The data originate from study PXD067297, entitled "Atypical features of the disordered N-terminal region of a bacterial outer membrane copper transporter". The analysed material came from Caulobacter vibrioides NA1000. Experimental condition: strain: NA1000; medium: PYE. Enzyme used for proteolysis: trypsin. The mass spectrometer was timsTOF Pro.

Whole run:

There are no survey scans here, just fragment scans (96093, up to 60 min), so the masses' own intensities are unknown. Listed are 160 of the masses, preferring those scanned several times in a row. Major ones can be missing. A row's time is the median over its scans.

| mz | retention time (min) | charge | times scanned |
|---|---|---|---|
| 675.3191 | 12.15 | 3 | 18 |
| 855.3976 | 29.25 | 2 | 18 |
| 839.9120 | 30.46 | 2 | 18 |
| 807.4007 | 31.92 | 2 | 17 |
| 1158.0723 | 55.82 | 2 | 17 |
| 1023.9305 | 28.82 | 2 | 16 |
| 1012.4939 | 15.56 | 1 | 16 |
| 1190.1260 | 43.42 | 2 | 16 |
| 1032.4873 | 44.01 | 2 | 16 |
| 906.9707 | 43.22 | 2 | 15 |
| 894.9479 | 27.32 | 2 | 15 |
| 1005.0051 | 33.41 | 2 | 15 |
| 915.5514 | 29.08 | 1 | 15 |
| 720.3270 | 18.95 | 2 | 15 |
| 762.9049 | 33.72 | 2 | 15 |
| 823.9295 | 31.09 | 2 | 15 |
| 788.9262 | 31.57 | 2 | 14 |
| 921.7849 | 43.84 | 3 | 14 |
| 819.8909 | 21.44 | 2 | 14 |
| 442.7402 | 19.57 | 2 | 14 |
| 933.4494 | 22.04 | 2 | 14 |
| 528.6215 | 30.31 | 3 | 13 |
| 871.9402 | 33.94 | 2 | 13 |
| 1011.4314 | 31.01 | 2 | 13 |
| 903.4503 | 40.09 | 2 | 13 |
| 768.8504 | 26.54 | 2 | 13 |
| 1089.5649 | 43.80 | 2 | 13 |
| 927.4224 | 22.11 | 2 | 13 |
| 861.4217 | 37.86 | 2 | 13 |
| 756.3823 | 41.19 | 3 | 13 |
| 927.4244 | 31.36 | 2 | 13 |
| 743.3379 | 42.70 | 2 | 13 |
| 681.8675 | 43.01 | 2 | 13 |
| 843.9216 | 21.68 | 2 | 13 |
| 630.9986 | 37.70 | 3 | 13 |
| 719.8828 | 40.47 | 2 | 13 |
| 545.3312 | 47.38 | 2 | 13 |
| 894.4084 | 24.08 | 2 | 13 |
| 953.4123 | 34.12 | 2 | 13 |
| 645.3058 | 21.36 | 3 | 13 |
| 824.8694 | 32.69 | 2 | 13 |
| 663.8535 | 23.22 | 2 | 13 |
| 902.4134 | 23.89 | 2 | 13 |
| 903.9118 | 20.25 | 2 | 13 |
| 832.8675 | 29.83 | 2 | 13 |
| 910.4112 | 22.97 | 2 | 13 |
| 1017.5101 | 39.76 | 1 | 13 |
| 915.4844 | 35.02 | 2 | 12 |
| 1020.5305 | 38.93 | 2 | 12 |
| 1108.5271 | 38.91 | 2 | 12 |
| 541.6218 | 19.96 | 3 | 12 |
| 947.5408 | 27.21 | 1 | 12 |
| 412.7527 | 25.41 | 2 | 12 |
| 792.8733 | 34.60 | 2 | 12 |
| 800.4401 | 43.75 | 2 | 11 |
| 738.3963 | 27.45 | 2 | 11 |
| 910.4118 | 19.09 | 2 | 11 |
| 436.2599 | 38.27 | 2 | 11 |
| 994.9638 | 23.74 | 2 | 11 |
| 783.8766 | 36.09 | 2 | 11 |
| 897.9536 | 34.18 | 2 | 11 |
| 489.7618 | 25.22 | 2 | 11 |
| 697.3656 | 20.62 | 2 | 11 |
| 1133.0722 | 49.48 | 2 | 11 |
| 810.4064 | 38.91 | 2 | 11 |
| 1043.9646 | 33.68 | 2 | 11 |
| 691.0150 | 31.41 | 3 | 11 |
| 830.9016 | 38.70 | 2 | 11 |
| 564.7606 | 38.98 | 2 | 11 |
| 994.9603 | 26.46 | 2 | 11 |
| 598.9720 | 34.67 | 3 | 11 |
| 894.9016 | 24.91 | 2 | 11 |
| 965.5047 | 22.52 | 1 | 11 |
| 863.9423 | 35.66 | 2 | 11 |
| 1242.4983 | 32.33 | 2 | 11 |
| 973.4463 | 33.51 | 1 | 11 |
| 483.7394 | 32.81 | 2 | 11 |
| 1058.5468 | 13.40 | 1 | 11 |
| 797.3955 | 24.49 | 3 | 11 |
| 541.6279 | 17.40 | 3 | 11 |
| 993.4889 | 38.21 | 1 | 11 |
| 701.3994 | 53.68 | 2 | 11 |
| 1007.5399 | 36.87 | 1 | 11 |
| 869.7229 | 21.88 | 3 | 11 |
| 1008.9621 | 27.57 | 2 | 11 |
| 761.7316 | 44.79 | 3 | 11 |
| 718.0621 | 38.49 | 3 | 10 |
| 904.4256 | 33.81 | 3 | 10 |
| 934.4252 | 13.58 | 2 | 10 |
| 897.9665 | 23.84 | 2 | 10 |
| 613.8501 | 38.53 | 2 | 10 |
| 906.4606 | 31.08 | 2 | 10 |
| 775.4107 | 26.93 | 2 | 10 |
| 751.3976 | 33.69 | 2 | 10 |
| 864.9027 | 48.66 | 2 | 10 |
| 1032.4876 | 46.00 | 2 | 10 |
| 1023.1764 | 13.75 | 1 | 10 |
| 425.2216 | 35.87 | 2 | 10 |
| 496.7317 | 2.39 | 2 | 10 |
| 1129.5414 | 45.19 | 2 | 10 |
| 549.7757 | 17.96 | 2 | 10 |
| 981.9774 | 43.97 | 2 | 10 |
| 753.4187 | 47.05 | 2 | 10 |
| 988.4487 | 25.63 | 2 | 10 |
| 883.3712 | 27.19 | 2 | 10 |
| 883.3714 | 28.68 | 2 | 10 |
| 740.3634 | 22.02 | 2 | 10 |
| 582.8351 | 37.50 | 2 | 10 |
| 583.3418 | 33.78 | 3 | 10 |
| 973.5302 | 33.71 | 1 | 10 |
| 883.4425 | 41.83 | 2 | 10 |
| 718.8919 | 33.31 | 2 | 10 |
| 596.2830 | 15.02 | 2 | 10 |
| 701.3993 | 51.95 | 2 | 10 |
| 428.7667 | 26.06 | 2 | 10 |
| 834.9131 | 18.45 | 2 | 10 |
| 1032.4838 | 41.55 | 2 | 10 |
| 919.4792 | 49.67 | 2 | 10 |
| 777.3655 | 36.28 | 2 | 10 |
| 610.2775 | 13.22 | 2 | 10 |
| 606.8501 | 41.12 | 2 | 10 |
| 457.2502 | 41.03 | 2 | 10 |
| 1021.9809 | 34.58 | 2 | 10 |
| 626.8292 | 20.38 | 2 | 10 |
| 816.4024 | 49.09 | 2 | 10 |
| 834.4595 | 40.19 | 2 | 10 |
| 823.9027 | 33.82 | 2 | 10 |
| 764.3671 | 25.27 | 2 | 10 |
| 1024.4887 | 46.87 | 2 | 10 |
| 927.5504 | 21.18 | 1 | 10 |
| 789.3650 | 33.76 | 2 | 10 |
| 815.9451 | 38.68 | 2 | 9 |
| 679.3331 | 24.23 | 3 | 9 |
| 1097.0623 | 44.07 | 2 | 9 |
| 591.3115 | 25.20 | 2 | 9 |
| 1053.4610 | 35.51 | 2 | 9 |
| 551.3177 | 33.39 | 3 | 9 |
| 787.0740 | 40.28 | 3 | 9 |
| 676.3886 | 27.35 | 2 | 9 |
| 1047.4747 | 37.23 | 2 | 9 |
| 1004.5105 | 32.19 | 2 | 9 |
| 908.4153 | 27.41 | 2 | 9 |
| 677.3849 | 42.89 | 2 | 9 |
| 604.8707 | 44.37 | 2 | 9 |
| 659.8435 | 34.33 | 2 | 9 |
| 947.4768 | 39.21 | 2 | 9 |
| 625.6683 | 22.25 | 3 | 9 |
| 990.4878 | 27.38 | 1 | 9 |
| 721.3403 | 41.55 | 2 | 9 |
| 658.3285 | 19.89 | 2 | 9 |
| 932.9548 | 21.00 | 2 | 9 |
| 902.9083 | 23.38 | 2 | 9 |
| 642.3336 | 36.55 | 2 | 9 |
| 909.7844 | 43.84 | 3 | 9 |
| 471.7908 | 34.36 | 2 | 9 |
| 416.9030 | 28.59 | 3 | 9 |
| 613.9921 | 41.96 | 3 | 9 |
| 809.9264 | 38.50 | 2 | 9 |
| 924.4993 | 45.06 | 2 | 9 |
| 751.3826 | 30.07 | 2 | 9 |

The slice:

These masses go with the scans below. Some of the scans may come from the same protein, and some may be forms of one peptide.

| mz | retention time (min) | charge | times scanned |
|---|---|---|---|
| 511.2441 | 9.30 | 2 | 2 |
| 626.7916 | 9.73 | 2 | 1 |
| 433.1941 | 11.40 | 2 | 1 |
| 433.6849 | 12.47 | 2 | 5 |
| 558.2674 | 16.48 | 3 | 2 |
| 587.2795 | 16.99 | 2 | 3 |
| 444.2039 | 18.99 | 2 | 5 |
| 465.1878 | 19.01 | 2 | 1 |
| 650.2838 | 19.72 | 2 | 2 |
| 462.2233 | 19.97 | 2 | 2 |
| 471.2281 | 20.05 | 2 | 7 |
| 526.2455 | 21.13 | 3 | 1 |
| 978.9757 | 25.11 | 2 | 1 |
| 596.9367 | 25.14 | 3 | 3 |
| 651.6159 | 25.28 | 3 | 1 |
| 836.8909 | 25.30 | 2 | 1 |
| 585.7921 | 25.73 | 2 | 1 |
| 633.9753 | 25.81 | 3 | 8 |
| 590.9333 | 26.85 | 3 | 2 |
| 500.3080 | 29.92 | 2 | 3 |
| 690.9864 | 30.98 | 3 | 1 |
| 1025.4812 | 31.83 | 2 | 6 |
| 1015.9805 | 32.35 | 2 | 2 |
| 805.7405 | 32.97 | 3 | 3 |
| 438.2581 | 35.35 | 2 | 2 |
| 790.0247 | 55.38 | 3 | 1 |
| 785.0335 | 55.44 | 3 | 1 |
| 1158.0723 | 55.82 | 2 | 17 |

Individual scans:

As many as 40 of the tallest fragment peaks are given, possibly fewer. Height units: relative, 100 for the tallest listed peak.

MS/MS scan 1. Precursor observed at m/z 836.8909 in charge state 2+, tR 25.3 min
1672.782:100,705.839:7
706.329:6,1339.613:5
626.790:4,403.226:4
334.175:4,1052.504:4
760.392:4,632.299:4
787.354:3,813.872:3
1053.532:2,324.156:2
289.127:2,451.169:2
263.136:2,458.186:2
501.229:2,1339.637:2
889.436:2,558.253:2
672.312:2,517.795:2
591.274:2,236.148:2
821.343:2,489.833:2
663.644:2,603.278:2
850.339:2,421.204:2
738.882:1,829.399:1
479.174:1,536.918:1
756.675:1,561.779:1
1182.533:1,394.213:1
Labelled peaks:
mz,ion
403.226,y3 +EVR
632.299,y5 +ND
760.392,y6 +K
889.436,y7 +E
1052.504,y8 +Y
591.274,y9²⁺ +E
626.790,y10²⁺ +A
1339.613,y11 +S
705.839,y12²⁺ +A
787.354,y13²⁺ +Y
263.136,b2 +VY
334.175,b3 +A
421.204,b4 +S
501.229,y4-NH3
603.278,b6-H2O
1672.782,precursor
458.186,int NDEV
Candidates:
1) VYASAEYEKNDEVR, high
Source protein: TonB-dependent outer membrane receptor ChvT (chvT, A0A0H3CCA6)

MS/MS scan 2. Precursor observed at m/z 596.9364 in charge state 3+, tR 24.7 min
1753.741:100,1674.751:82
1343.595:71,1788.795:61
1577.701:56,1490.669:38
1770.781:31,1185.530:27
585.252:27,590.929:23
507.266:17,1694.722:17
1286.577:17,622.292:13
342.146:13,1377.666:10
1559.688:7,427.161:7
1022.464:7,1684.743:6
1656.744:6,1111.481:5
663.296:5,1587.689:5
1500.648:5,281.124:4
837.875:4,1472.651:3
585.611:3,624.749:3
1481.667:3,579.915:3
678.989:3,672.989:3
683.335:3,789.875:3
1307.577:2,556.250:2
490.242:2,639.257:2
Labelled peaks:
mz,ion
507.266,y4
622.292,y5 +N[Deamidated]
1022.464,y8 +RDE
1185.530,y9 +Y
1286.577,y10 +T
1343.595,y11 +G
1490.669,y12 +F
1577.701,y13 +S
1674.751,y14 +P
837.875,y14²⁺
490.242,y4-NH3
663.296,y11-H2O²⁺
1472.651,y12-H2O
1559.688,y13-H2O
1656.744,y14-H2O
281.124,b3-H2O
590.929,precursor-H2O³⁺
1788.795,precursor
Candidates:
1) NPSFGTYRDEN[Deamidated]GFQR, high
Source protein: TonB-dependent outer membrane receptor ChvT (chvT, A0A0H3CCA6)

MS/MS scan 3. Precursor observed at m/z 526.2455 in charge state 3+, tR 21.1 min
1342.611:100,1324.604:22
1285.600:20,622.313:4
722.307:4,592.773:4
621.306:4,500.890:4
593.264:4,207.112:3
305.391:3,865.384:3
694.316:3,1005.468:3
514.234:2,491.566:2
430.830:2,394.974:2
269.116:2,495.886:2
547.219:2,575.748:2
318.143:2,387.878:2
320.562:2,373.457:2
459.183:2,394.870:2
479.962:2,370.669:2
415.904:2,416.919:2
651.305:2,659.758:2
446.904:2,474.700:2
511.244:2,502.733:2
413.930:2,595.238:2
Labelled peaks:
mz,ion
621.306,y5
865.384,y7 +DE
511.244,y8²⁺ +R
592.773,y9²⁺ +Y
1285.600,y10 +T
1342.611,y11 +G
502.733,y8-NH3²⁺
1324.604,y11-H2O
207.112,a2
Candidates:
1) SFGTYRDENGFQR, fairly high
Source protein: TonB-dependent outer membrane receptor ChvT (chvT, A0A0H3CCA6)

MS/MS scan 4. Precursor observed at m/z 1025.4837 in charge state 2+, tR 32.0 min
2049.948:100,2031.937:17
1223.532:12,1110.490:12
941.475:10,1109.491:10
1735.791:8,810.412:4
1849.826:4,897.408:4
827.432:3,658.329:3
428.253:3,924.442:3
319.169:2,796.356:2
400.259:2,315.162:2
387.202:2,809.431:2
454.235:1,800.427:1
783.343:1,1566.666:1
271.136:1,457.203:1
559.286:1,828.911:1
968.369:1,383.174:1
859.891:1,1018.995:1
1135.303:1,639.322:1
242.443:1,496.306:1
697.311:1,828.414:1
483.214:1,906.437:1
Labelled peaks:
mz,ion
319.169,y3 +GSR
796.356,y7
897.408,y8 +T
1109.491,y10 +PN[Deamidated]
1223.532,y11 +N
697.311,y13²⁺ +GL
783.343,y15²⁺ +GD
1735.791,y17 +IG
1849.826,y18 +N
315.162,b3 +VTN
428.253,b4 +I
827.432,b9
941.475,b10 +N
859.891,y17-NH3²⁺
639.322,b7-H2O
809.431,b9-H2O
810.412,b9-NH3
924.442,b10-NH3
400.259,a4
2049.948,precursor
1110.490,y10+i
Candidates:
1) VTNIGGDGLNPN[Deamidated]TDFSQGSR, fairly high
Source protein: TonB-dependent outer membrane receptor ChvT (chvT, A0A0H3CCA6)

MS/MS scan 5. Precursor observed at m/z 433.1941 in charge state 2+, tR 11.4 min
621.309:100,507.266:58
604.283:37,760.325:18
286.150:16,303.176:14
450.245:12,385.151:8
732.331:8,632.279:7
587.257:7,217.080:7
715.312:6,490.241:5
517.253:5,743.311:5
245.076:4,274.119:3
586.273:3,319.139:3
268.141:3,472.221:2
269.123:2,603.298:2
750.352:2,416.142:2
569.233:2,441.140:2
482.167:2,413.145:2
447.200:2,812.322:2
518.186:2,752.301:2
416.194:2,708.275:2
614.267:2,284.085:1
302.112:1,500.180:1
Labelled peaks:
mz,ion
303.176,y2 +QR
450.245,y3 +F
507.266,y4 +G
621.309,y5 +N
750.352,y6 +E
245.076,b2 +DE
416.142,b4 +NG
286.150,y2-NH3
490.241,y4-NH3
604.283,y5-NH3
217.080,a2
319.139,int NGF
447.200,int NGFQ
Candidates:
1) DENGFQR, high
Source protein: TonB-dependent outer membrane receptor ChvT (chvT, A0A0H3CCA6)

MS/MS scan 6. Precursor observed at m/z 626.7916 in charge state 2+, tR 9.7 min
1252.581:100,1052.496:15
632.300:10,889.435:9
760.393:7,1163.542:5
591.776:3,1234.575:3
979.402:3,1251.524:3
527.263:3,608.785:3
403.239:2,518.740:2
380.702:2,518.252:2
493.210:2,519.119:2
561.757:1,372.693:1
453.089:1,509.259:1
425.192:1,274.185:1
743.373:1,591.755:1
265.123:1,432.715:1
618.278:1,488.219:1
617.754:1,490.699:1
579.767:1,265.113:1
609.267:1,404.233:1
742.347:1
Compared with scan 1, the neutral mass is about 420.20 Da lighter. The peaks in common include that scan's y5, y6, y7 and y8.
Labelled peaks:
mz,ion
274.185,y2 +VR
518.252,y4 +DE
632.300,y5 +N
760.393,y6 +K
380.702,y6²⁺
889.435,y7 +E
1052.496,y8 +Y
979.402,b8
743.373,y6-NH3
1163.542,y9-H2O
618.278,precursor-NH3²⁺
1252.581,precursor
Candidates:
1) AEYEKNDEVR, high
Source protein: TonB-dependent outer membrane receptor ChvT (chvT, A0A0H3CCA6)

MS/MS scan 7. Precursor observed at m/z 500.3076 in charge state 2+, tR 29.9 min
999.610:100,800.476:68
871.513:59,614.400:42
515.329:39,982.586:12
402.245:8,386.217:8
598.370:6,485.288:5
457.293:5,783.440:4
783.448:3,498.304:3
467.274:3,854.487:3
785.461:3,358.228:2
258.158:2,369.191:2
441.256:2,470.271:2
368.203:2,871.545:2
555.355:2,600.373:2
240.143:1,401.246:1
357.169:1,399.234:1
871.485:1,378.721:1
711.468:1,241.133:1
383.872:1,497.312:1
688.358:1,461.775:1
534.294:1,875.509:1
Labelled peaks:
mz,ion
402.245,y3 +LNR
515.329,y4 +L
614.400,y5 +V
800.476,y6 +W
871.513,y7 +A
386.217,b3 +KAW
485.288,b4 +V
598.370,b5 +L
498.304,y4-NH3
783.448,y6-NH3
854.487,y7-NH3
368.203,b3-H2O
369.191,b3-NH3
467.274,b4-H2O
457.293,a4
999.610,precursor
470.271,int AWVL
Candidates:
1) KAWVLLNR, high
Source protein: TonB-dependent outer membrane receptor ChvT (chvT, A0A0H3CCA6)

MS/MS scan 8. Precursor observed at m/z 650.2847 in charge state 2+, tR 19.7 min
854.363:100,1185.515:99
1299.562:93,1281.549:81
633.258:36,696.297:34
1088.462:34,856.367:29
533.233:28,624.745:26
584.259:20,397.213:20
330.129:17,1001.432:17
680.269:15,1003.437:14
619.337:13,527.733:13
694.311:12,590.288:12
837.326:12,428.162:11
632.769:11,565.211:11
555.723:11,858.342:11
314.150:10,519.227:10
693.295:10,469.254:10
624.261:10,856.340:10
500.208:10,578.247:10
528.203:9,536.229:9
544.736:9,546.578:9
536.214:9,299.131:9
Compared with scan 2, this peptide measures about 489.23 Da lighter. Moved by the same mass: that scan's y8 to 533.233 (y4 here), y9 to 696.297 (y5 here), y11 to 854.363 (y7 here), y12 to 1001.432 (y8 here), y13 to 1088.462 (y9 here).
Labelled peaks:
mz,ion
533.233,y4
696.297,y5 +Y
854.363,y7 +GT
1001.432,y8 +F
1088.462,y9 +S
544.736,y9²⁺
1185.515,y10 +P
299.131,b3 +NPS
584.259,b10²⁺
536.229,y9-NH3²⁺
1299.562,precursor
Candidates:
1) NPSFGTYRDEN, high
Source protein: TonB-dependent outer membrane receptor ChvT (chvT, A0A0H3CCA6)

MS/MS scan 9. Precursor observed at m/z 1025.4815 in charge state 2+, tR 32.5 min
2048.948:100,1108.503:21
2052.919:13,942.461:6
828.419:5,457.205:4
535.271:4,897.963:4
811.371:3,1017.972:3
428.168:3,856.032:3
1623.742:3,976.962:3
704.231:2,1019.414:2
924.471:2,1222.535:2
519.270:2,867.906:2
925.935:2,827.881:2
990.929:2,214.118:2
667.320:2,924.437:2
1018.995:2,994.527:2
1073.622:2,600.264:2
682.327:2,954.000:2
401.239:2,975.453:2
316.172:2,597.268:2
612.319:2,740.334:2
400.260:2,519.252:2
Labelled peaks:
mz,ion
1108.503,y10
1222.535,y11 +N
811.371,y16²⁺
867.906,y17²⁺ +I
828.419,b9
942.461,b10 +N
924.437,b10-H2O
Candidates:
1) VTN[Deamidated]IGGDGLNPNTDFSQGSR, low
Source protein: TonB-dependent outer membrane receptor ChvT (chvT, A0A0H3CCA6), if the peptide is right

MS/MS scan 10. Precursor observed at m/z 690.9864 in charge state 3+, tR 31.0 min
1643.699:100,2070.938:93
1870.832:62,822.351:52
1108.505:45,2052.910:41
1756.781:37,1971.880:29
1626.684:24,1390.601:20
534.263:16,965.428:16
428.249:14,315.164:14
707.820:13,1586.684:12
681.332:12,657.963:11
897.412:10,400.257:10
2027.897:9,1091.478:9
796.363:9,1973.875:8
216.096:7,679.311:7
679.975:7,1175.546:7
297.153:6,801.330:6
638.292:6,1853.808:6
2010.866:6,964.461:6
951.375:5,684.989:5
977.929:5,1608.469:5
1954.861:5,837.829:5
Relative to scan 4, this peptide measures about 20.98 Da heavier. The peaks in common include that scan's b3, b4, y7 and y8. Moved by the same mass: scan 4's y17 to 1756.781, y18 to 1870.832.
Labelled peaks:
mz,ion
534.263,y5
681.332,y6 +F
796.363,y7 +D
897.412,y8 +T
1108.505,y10 +PN
1586.684,y15
1643.699,y16 +G
822.351,y16²⁺
1756.781,y17 +I
1870.832,y18 +N
1971.880,y19 +T
657.963,y19³⁺
315.164,b3 +VTN
428.249,b4 +I
679.311,b7 +GGD[Cation:Na]
1390.601,b14
1091.478,y10-NH3
1626.684,y16-NH3
1853.808,y18-NH3
1954.861,y19-NH3
977.929,y19-NH3²⁺
297.153,b3-H2O
400.257,a4
684.989,precursor-H2O³⁺
2070.938,precursor
216.096,int TN
Candidates:
1) VTNIGGDGLNPNTDFSQGSR with a sodium ion in place of a proton (+21.982 Da) (unlocalised), fairly high
Source protein: TonB-dependent outer membrane receptor ChvT (chvT, A0A0H3CCA6)

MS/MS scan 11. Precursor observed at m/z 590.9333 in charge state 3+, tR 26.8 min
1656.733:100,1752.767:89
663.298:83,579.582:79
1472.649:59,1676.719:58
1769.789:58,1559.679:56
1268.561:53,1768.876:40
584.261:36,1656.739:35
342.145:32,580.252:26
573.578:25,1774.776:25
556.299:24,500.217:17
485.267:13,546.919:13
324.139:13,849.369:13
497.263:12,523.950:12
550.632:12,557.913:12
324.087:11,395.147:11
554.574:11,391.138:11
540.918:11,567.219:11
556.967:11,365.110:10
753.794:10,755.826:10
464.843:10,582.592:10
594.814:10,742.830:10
Labelled peaks:
mz,ion
1268.561,y10
663.298,y11²⁺ +G
1472.649,y12 +F
1559.679,y13 +S
1656.739,y14 +P
584.261,b10²⁺
Candidates:
1) NPSFGTYRDEN[Ammonia-loss]GFQR, very low
2) NPSFGTYRDENGFQ[Ammonia-loss]R, very low
Source protein: TonB-dependent outer membrane receptor ChvT (chvT, A0A0H3CCA6), if the peptide is right

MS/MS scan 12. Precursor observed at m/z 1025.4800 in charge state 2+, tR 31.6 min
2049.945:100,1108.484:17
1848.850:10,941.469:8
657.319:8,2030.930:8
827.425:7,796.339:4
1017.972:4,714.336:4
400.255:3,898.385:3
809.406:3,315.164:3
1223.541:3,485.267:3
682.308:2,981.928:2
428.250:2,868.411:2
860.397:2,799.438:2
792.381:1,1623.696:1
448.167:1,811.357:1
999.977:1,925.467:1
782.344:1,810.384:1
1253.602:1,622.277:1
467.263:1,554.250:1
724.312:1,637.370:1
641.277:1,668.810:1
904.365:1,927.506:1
Same precursor as scan 4 and at about the same time. A modification may sit on another residue here, which would move the fragments between the two sites. The peaks in common include scan 4's b3, b4, b9, b10 and y11.
Labelled peaks:
mz,ion
682.308,y6
898.385,y8 +TD
1223.541,y11 +NPN
668.810,y12²⁺ +L
868.411,y17²⁺
315.164,b3 +VTN
428.250,b4 +I
485.267,b5 +G
657.319,b7 +GD
714.336,b8 +G
827.425,b9 +L
941.469,b10 +N
1253.602,b13 +PNT
467.263,b5-H2O
809.406,b9-H2O
810.384,b9-NH3
400.255,a4
2049.945,precursor
Candidates:
1) VTNIGGDGLNPNTDFSQ[Deamidated]GSR, medium
2) VTNIGGDGLNPNTDFSQGSR[Deamidated], very low
Source protein: TonB-dependent outer membrane receptor ChvT (chvT, A0A0H3CCA6)

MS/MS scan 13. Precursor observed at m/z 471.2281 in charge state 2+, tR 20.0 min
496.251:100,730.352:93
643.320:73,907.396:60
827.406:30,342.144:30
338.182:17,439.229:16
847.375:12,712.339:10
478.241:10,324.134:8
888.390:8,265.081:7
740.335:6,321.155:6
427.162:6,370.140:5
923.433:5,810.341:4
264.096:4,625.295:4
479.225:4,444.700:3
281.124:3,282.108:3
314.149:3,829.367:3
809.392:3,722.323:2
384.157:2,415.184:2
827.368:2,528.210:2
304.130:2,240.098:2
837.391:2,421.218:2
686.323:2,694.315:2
Against scan 8, this peptide measures about 358.11 Da lighter. Shifted by that mass: scan 8's y5 to 338.182 (y2 here), y7 to 496.251 (y4 here), y8 to 643.320 (y5 here), y9 to 730.352 (y6 here), y10 to 827.406 (y7 here).
Labelled peaks:
mz,ion
338.182,y2 +YR
439.229,y3 +T
496.251,y4 +G
643.320,y5 +F
730.352,y6 +S
827.406,y7 +P
321.155,y2-NH3
421.218,y3-H2O
478.241,y4-H2O
479.225,y4-NH3
712.339,y6-H2O
809.392,y7-H2O
281.124,b3-H2O
282.108,b3-NH3
Candidates:
1) NPSFGTYR, high
Source protein: TonB-dependent outer membrane receptor ChvT (chvT, A0A0H3CCA6)

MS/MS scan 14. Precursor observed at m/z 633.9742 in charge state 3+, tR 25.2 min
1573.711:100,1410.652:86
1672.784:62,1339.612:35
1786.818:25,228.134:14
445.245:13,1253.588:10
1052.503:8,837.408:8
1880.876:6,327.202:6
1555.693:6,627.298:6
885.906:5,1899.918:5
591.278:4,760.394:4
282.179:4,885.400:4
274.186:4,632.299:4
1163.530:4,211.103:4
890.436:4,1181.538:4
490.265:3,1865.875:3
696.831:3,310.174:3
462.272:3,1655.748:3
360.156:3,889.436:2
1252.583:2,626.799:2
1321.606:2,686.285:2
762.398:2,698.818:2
Relative to scan 1, the neutral mass is about 227.13 Da heavier. Recurring here: that scan's y5, y6, y7, y8, y9²⁺, y10²⁺ and y11. Shifted by that mass: scan 1's b2 to 490.265 (b4 here).
Labelled peaks:
mz,ion
274.186,y2 +VR
632.299,y5 +NDE
760.394,y6 +K
889.436,y7 +E
1052.503,y8 +Y
1181.538,y9 +E
591.278,y9²⁺
1252.583,y10 +A
626.799,y10²⁺
1339.612,y11 +S
1410.652,y12 +A
1573.711,y13 +Y
1672.784,y14 +V
1786.818,y15 +N
228.134,b2 +LN
327.202,b3 +V
490.265,b4 +Y
1163.530,y9-H2O
1321.606,y11-H2O
696.831,y12-H2O²⁺
1555.693,y13-H2O
1655.748,y14-NH3
885.400,y15-NH3²⁺
310.174,b3-NH3
462.272,a4
1899.918,precursor
885.906,y15-NH3²⁺+i
Candidates:
1) LNVYASAEYEKNDEVR, high
Source protein: TonB-dependent outer membrane receptor ChvT (chvT, A0A0H3CCA6)

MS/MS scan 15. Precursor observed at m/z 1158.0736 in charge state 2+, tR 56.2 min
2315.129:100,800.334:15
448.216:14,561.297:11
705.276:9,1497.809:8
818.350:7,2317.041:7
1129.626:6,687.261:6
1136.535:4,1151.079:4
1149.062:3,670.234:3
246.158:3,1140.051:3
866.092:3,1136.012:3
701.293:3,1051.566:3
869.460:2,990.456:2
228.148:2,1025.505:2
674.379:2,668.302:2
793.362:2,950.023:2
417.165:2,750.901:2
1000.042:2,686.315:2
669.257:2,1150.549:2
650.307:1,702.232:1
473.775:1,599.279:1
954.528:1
Labelled peaks:
mz,ion
246.158,y2 +AR
448.216,y4 +SD
561.297,y5 +I
674.379,y6 +L
1129.626,y10
1497.809,y14
417.165,b4
705.276,b7 +SNS
818.350,b8 +L
228.148,y2-H2O
687.261,b7-H2O
800.334,b8-H2O
1149.062,precursor-H2O²⁺
Candidates:
1) DSDVSNSLPDGVLDNILISDAR, fairly high
Source protein: TonB-dependent outer membrane receptor ChvT (chvT, A0A0H3CCA6)

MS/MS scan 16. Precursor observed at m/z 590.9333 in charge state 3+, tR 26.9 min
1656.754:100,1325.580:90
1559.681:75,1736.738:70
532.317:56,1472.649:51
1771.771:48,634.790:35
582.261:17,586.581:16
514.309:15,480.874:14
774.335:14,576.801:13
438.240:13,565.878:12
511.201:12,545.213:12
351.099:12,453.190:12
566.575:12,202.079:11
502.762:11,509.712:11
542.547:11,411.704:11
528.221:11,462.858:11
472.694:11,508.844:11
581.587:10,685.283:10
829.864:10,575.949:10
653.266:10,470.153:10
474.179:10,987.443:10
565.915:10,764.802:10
Labelled peaks:
mz,ion
634.790,y10²⁺
1325.580,y11 +G
1472.649,y12 +F
1559.681,y13 +S
Candidates:
1) NPSFGTYRDEN[Ammonia-loss]GFQR, very low
2) NPSFGTYRDENGFQ[Ammonia-loss]R, very low
Source protein: TonB-dependent outer membrane receptor ChvT (chvT, A0A0H3CCA6), if the peptide is right

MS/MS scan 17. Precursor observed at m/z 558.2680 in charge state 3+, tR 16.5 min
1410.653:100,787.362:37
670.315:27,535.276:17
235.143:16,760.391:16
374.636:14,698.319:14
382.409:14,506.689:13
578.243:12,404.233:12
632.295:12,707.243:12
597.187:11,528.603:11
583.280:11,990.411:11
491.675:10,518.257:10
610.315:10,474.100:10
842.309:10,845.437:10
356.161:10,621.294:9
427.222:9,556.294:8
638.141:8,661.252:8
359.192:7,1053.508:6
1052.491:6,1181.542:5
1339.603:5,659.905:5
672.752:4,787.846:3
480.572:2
Same neutral mass as scan 1, at another charge, but 9 min earlier. Shared peaks include scan 1's y5, y6, y8, y11 and y13²⁺.
Labelled peaks:
mz,ion
518.257,y4
632.295,y5 +N
760.391,y6 +K
1052.491,y8 +YE
1181.542,y9 +E
1339.603,y11 +SA
670.315,y11²⁺
1410.653,y12 +A
787.362,y13²⁺ +Y
621.294,b6
235.143,a2
Candidates:
1) VYASAEYEKNDEVR, high
Source protein: TonB-dependent outer membrane receptor ChvT (chvT, A0A0H3CCA6)

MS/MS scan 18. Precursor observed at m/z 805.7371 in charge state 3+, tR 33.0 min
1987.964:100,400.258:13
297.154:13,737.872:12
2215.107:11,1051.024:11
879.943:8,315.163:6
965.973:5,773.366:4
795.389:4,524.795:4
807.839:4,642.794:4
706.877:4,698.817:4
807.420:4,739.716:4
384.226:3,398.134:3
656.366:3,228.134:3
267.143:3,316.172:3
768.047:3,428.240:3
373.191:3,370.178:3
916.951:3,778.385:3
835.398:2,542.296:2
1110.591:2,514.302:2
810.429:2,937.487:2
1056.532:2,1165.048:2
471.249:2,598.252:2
Compared with scan 10, the neutral mass is about 344.25 Da heavier. The peaks in common include that scan's b3. Shifted by that mass: scan 10's y16 to 1987.964 (y19 here), y18 to 2215.107 (y21 here).
Labelled peaks:
mz,ion
737.872,y13²⁺
879.943,y16²⁺ +GLN
965.973,y18²⁺ +GD
1987.964,y19 +G
1051.024,y20²⁺ +I
2215.107,y21 +N
315.163,b3 +VTN
542.296,b6 +IGG
297.154,b3-H2O
514.302,a6
228.134,int NI
Candidates:
1) VTNIGGDGLNPNTDFSQGSRLPR, fairly high
Source protein: TonB-dependent outer membrane receptor ChvT (chvT, A0A0H3CCA6)

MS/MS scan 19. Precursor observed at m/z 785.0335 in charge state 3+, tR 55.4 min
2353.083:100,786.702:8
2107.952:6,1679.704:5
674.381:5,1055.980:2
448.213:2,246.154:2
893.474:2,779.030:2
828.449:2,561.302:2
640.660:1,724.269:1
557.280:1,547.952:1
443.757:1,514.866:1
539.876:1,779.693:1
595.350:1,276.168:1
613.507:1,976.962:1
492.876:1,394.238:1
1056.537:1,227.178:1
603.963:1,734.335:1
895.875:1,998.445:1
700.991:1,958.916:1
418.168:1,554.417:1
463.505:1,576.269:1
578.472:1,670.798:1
Labelled peaks:
mz,ion
246.154,y2 +AR
448.213,y4 +SD
561.302,y5 +I
674.381,y6 +L
394.238,y7²⁺ +I
1679.704,b16
2107.952,b20
779.030,precursor-H2O³⁺
2353.083,precursor
Candidates:
1) DSDVSNSLPDGVLDNILISDAR with a calcium ion in place of two protons (+37.947 Da); the site is not settled, low
Source protein: TonB-dependent outer membrane receptor ChvT (chvT, A0A0H3CCA6), if the peptide is right

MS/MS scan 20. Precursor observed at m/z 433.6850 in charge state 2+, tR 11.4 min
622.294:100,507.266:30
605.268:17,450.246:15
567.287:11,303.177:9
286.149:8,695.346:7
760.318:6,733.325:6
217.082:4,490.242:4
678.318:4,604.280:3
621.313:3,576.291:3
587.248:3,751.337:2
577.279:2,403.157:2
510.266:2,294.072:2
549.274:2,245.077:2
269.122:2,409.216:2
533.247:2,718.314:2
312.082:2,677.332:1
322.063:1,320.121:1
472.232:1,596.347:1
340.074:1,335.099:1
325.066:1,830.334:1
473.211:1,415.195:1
Relative to scan 5, the neutral mass is about 0.98 Da heavier. Shared peaks include that scan's b2, y2, y3 and y4. Moved by the same mass: that scan's y5 to 622.294, y6 to 751.337.
Labelled peaks:
mz,ion
303.177,y2 +QR
450.246,y3 +F
507.266,y4 +G
622.294,y5 +N[Deamidated]
751.337,y6 +E
245.077,b2 +DE
286.149,y2-NH3
490.242,y4-NH3
605.268,y5-NH3
733.325,y6-H2O
217.082,a2
320.121,int N[Deamidated]GF
Candidates:
1) DEN[Deamidated]GFQR, high
Source protein: TonB-dependent outer membrane receptor ChvT (chvT, A0A0H3CCA6)

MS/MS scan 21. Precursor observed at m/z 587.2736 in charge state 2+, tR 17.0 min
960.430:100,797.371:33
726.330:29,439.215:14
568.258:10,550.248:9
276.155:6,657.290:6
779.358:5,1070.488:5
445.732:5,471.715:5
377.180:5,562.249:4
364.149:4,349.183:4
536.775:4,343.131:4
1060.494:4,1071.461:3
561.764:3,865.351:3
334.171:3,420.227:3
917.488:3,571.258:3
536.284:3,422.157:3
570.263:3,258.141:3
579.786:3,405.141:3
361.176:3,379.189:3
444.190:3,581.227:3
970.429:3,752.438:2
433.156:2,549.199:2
Labelled peaks:
mz,ion
276.155,y2 +EK
439.215,y3 +Y
568.258,y4 +E
726.330,y6 +SA
797.371,y7 +A
960.430,y8 +Y
377.180,b3 +NVY
258.141,y2-H2O
550.248,y4-H2O
779.358,y7-H2O
471.715,y8-H2O²⁺
349.183,a3
364.149,int AEY
422.157,int EYE
Candidates:
1) NVYASAEYEK, high
Source protein: TonB-dependent outer membrane receptor ChvT (chvT, A0A0H3CCA6)

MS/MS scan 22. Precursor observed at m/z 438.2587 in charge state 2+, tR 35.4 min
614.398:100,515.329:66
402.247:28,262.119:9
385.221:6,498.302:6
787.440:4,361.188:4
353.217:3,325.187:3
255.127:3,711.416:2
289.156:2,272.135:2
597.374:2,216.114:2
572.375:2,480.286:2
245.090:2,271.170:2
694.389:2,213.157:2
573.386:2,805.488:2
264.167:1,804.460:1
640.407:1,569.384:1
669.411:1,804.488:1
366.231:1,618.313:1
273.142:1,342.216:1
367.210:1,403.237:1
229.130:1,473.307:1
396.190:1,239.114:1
Against scan 7, this peptide measures about 124.10 Da lighter. Shared peaks include that scan's y3, y4 and y5. Shifted by that mass: scan 7's b3 to 262.119 (b2 here), b4 to 361.188 (b3 here).
Labelled peaks:
mz,ion
289.156,y2 +NR
402.247,y3 +L
515.329,y4 +L
614.398,y5 +V
804.460,y6 +W[Trp->Kynurenin]
262.119,b2 +AW[Trp->Kynurenin]
361.188,b3 +V
272.135,y2-NH3
385.221,y3-NH3
498.302,y4-NH3
597.374,y5-NH3
787.440,y6-NH3
213.157,int VL
403.237,int W[Trp->Kynurenin]VL
Candidates:
1) AW[Trp->Kynurenin]VLLNR, fairly high
Source protein: TonB-dependent outer membrane receptor ChvT (chvT, A0A0H3CCA6)

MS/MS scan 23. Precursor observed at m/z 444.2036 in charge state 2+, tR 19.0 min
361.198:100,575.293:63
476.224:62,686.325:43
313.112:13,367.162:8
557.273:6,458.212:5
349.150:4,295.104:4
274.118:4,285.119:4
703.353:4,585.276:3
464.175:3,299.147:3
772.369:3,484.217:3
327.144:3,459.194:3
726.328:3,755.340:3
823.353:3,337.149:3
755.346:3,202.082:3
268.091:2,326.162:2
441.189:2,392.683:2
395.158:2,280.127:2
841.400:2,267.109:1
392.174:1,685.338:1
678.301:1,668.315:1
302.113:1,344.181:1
Labelled peaks:
mz,ion
361.198,y2 +WR
476.224,y3 +D
575.293,y4 +V
703.353,y5 +Q
772.369,y6 +S[Dehydrated]
313.112,b3 +DS[Dehydrated]Q
458.212,y3-H2O
459.194,y3-NH3
685.338,y5-H2O
686.325,y5-NH3
755.346,y6-NH3
295.104,b3-H2O
395.158,b4-NH3
285.119,a3
274.118,int DW-CO
302.113,int DW
Candidates:
1) DS[Dehydrated]QVDWR, fairly high
Source protein: TonB-dependent outer membrane receptor ChvT (chvT, A0A0H3CCA6)

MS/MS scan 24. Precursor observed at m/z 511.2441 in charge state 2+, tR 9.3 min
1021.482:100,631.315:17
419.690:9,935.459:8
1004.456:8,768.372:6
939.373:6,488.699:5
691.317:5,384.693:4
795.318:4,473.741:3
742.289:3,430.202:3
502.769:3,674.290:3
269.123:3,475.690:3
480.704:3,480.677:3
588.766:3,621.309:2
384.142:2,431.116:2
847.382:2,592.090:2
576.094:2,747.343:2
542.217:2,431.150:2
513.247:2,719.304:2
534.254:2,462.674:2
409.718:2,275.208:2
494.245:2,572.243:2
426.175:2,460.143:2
Labelled peaks:
mz,ion
621.309,y5
572.243,b5
719.304,b6 +F
847.382,b7 +Q
691.317,a6
1021.482,precursor
Candidates:
1) RDENGFQR, medium
Source protein: TonB-dependent outer membrane receptor ChvT (chvT, A0A0H3CCA6), if the peptide is right

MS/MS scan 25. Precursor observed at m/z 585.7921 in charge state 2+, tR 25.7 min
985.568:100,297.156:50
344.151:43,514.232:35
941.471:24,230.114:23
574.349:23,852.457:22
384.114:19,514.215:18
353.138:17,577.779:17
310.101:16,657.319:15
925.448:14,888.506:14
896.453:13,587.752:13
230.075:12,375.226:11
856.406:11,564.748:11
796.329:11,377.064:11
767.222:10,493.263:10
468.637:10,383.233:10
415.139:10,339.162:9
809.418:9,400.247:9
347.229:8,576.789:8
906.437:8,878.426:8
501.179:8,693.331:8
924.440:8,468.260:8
Compared with scan 4, this peptide measures about 879.38 Da lighter. The peaks in common include scan 4's b10. Shifted by that mass: that scan's y10 to 230.114 (y2 here), y11 to 344.151 (y3 here), y17 to 856.406 (y9 here).
Labelled peaks:
mz,ion
230.114,y2 +PN
344.151,y3 +N
856.406,y9
657.319,b7
941.471,b10 +GLN
297.156,b3-H2O
809.418,b9-H2O
924.440,b10-NH3
576.789,precursor-H2O²⁺
230.075,int GGD
Candidates:
1) VTNIGGDGLNPN, medium
Source protein: TonB-dependent outer membrane receptor ChvT (chvT, A0A0H3CCA6), if the peptide is right

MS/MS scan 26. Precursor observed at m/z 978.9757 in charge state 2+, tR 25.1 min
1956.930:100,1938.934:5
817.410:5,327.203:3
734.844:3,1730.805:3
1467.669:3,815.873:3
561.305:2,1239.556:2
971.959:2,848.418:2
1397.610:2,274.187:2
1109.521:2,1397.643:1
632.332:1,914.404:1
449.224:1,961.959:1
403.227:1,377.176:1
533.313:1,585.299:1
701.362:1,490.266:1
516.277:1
Labelled peaks:
mz,ion
274.187,y2 +VR
403.227,y3 +E
817.410,y6 +K[Carbamidomethyl]ND
1109.521,y8 +YE
1467.669,y12
815.873,y13²⁺ +Y
327.203,b3 +LNV
490.266,b4 +Y
561.305,b5 +A
848.418,b8 +SAE
701.362,b7-H2O
1956.930,precursor
Candidates:
1) LNVYASAEYEK[Carbamidomethyl]NDEVR, very low
Source protein: TonB-dependent outer membrane receptor ChvT (chvT, A0A0H3CCA6), if the peptide is right

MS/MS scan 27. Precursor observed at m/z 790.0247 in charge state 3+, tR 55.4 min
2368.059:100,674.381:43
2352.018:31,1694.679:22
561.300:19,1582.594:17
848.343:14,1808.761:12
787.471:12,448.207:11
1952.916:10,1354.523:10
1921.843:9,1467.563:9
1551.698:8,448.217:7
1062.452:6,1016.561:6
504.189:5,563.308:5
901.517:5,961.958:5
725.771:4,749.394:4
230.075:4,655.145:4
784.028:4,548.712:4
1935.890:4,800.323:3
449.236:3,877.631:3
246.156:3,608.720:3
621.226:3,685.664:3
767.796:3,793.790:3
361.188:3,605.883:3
Labelled peaks:
mz,ion
246.156,y2 +AR
361.188,y3 +D
448.217,y4 +S
561.300,y5 +I
674.381,y6 +L
787.471,y7 +I
901.517,y8 +N
504.189,b5
1467.563,b14
1694.679,b16 +NI
784.028,precursor-H2O³⁺
2368.059,precursor
Candidates:
1) DSDVSNSLPDGVLDNILISDAR + an iron(III) ion in place of three protons (+52.911 Da) (site open), low
Source protein: TonB-dependent outer membrane receptor ChvT (chvT, A0A0H3CCA6), if the peptide is right

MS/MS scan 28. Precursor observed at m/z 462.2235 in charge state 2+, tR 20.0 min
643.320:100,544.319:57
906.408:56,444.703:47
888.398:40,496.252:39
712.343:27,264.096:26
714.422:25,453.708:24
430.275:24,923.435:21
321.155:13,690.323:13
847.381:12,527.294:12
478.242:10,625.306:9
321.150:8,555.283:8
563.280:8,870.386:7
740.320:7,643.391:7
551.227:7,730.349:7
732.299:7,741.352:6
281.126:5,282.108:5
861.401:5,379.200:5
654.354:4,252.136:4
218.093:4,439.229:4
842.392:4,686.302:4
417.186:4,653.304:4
Compared with scan 13, this peptide measures about 18.01 Da lighter. Shared peaks include that scan's y3, y4 and y5. Shifted by that mass: scan 13's y6 to 712.343.
Labelled peaks:
mz,ion
439.229,y3 +TYR
496.252,y4 +G
643.320,y5 +F
712.343,y6 +S[Dehydrated]
281.126,b3 +NPS[Dehydrated]
321.155,y2-NH3
478.242,y4-H2O
625.306,y5-H2O
264.096,b3-NH3
732.299,b7-NH3
453.708,precursor-NH3²⁺
923.435,precursor
Candidates:
1) NPS[Dehydrated]FGTYR, fairly high
Source protein: TonB-dependent outer membrane receptor ChvT (chvT, A0A0H3CCA6)

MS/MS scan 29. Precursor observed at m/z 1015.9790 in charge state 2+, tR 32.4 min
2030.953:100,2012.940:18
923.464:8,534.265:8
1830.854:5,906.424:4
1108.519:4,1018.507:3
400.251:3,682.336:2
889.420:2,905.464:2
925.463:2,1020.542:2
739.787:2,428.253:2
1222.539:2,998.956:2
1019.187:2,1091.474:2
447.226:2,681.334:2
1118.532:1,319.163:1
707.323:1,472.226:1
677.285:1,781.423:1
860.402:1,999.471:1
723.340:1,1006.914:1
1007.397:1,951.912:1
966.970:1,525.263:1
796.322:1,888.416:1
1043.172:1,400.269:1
Labelled peaks:
mz,ion
447.226,y4
534.265,y5 +S
681.334,y6 +F
1108.519,y10
1222.539,y11 +N
1830.854,y18
428.253,b4
923.464,b10
1091.474,y10-NH3
525.263,b6-NH3
905.464,b10-H2O
906.424,b10-NH3
2030.953,precursor
Candidates:
1) VTNIGGD[Dehydrated]GLNPNTDFSQGSR, very low
Source protein: TonB-dependent outer membrane receptor ChvT (chvT, A0A0H3CCA6), if the peptide is right

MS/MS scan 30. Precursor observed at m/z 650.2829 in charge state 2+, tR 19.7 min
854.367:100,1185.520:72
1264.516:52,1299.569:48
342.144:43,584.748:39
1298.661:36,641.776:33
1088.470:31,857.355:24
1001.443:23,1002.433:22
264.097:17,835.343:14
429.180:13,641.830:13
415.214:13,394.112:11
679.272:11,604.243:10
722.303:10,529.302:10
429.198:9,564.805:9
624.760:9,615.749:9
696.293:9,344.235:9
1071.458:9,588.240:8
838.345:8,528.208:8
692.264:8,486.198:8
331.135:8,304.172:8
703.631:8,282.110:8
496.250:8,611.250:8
Same precursor as scan 8 and at about the same time. Recurring here: that scan's y5, y7, y8, y9 and y10.
Labelled peaks:
mz,ion
696.293,y5
854.367,y7 +GT
1001.443,y8 +F
1088.470,y9 +S
1185.520,y10 +P
679.272,y5-NH3
584.748,y10-NH3²⁺
282.110,b3-NH3
429.180,b4-NH3
486.198,b5-NH3
641.776,precursor-NH3²⁺
1299.569,precursor
Candidates:
1) NPSFGTYRDEN, high
Source protein: TonB-dependent outer membrane receptor ChvT (chvT, A0A0H3CCA6)

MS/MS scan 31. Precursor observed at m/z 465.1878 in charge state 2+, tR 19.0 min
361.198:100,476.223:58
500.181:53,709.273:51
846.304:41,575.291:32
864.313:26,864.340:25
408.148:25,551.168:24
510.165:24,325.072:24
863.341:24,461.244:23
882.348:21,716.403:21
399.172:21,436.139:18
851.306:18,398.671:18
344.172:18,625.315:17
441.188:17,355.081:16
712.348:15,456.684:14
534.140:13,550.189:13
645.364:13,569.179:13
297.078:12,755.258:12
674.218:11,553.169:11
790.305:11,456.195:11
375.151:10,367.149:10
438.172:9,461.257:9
Against scan 23, this peptide measures about 41.97 Da heavier. Shared peaks include that scan's y2, y3 and y4. Moved by the same mass: that scan's b3 to 355.081.
Labelled peaks:
mz,ion
361.198,y2 +WR
476.223,y3 +D
575.291,y4 +V
355.081,b3 +D[Cation:Al]SQ
569.179,b5 +VD
755.258,b6 +W
344.172,y2-NH3
436.139,b4-H2O
551.168,b5-H2O
Candidates:
1) DSQVDWR, carrying an aluminium ion in place of three protons (+23.958 Da) at an undetermined site, fairly high
Source protein: TonB-dependent outer membrane receptor ChvT (chvT, A0A0H3CCA6)

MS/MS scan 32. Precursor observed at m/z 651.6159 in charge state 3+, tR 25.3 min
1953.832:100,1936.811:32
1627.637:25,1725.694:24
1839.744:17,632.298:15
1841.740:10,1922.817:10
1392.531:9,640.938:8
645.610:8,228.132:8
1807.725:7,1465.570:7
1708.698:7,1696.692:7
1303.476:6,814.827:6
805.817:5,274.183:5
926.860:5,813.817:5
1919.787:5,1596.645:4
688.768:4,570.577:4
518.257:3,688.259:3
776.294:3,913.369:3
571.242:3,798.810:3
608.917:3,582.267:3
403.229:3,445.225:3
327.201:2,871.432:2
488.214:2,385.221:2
Relative to scan 14, the neutral mass is about 52.93 Da heavier. Shared peaks include that scan's b2, b3, y2 and y5. Shifted by that mass: that scan's y11 to 1392.531, y14 to 1725.694, y15 to 1839.744.
Labelled peaks:
mz,ion
274.183,y2 +VR
403.229,y3 +E
518.257,y4 +D
632.298,y5 +N
445.225,y7²⁺ +EK
1392.531,y11
813.817,y13²⁺ +YA
1725.694,y14 +V
1839.744,y15 +N
228.132,b2 +LN
327.201,b3 +V
385.221,y3-H2O
871.432,y7-H2O
688.259,y11-NH3²⁺
1708.698,y14-NH3
645.610,precursor-H2O³⁺
Candidates:
1) LNVYASAEYEKNDEVR + an iron(III) ion in place of three protons (+52.911 Da) (site open), fairly high
Source protein: TonB-dependent outer membrane receptor ChvT (chvT, A0A0H3CCA6)

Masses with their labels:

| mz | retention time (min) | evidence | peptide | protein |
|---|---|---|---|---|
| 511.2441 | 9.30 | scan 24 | RDENGFQR (uncertain) | chvT, if the peptide is right |
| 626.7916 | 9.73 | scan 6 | AEYEKNDEVR | chvT |
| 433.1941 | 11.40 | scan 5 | DENGFQR | chvT |
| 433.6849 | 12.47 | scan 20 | DEN[Deamidated]GFQR | chvT |
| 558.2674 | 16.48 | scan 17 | VYASAEYEKNDEVR | chvT |
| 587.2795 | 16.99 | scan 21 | NVYASAEYEK | chvT |
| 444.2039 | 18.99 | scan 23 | DS[Dehydrated]QVDWR | chvT |
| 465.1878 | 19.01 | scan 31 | DSQVDWR with an aluminium ion in place of three protons (+23.958 Da) (unlocalised) | chvT |
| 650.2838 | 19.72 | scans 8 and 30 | NPSFGTYRDEN | chvT |
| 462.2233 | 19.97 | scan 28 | NPS[Dehydrated]FGTYR | chvT |
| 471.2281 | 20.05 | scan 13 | NPSFGTYR | chvT |
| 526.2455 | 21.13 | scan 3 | SFGTYRDENGFQR | chvT |
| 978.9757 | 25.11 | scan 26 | LNVYASAEYEK[Carbamidomethyl]NDEVR (only a guess) | chvT, if the peptide is right |
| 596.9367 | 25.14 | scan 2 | NPSFGTYRDEN[Deamidated]GFQR | chvT |
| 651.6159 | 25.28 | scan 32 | LNVYASAEYEKNDEVR plus an iron(III) ion in place of three protons (+52.911 Da), site not determined | chvT |
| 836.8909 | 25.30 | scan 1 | VYASAEYEKNDEVR | chvT |
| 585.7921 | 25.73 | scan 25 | VTNIGGDGLNPN (uncertain) | chvT, if the peptide is right |
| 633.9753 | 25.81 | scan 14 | LNVYASAEYEKNDEVR | chvT |
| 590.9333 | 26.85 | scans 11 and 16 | NPSFGTYRDEN[Ammonia-loss]GFQR (only a guess) | chvT, if the peptide is right |
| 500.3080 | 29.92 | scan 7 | KAWVLLNR | chvT |
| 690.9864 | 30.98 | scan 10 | VTNIGGDGLNPNTDFSQGSR and a sodium ion in place of a proton (+21.982 Da), position not fixed by the fragments | chvT |
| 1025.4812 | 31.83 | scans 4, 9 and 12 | VTNIGGDGLNPN[Deamidated]TDFSQGSR | chvT |
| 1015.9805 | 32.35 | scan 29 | VTNIGGD[Dehydrated]GLNPNTDFSQGSR (only a guess) | chvT, if the peptide is right |
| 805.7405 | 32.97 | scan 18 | VTNIGGDGLNPNTDFSQGSRLPR | chvT |
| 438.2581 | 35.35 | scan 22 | AW[Trp->Kynurenin]VLLNR | chvT |
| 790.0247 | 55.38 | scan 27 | DSDVSNSLPDGVLDNILISDAR and an iron(III) ion in place of three protons (+52.911 Da), position not fixed by the fragments (only a guess) | chvT, if the peptide is right |
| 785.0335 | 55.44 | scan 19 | DSDVSNSLPDGVLDNILISDAR with a calcium ion in place of two protons (+37.947 Da) (unlocalised) (only a guess) | chvT, if the peptide is right |
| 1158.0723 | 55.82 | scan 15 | DSDVSNSLPDGVLDNILISDAR | chvT |

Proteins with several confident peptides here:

- Scans 1, 2, 3, 4, 5, 6, 7, 8, 10, 12, 13, 14, 15, 17, 18, 20, 21, 22, 23, 28, 30, 31 and 32: 15 peptides of TonB-dependent outer membrane receptor ChvT (chvT, A0A0H3CCA6). These scans cover residues 215-237, 239-268 and 330-367 of its 1093 residues. Scans 9, 11, 16, 19, 24, 25, 26, 27 and 29 may belong here too.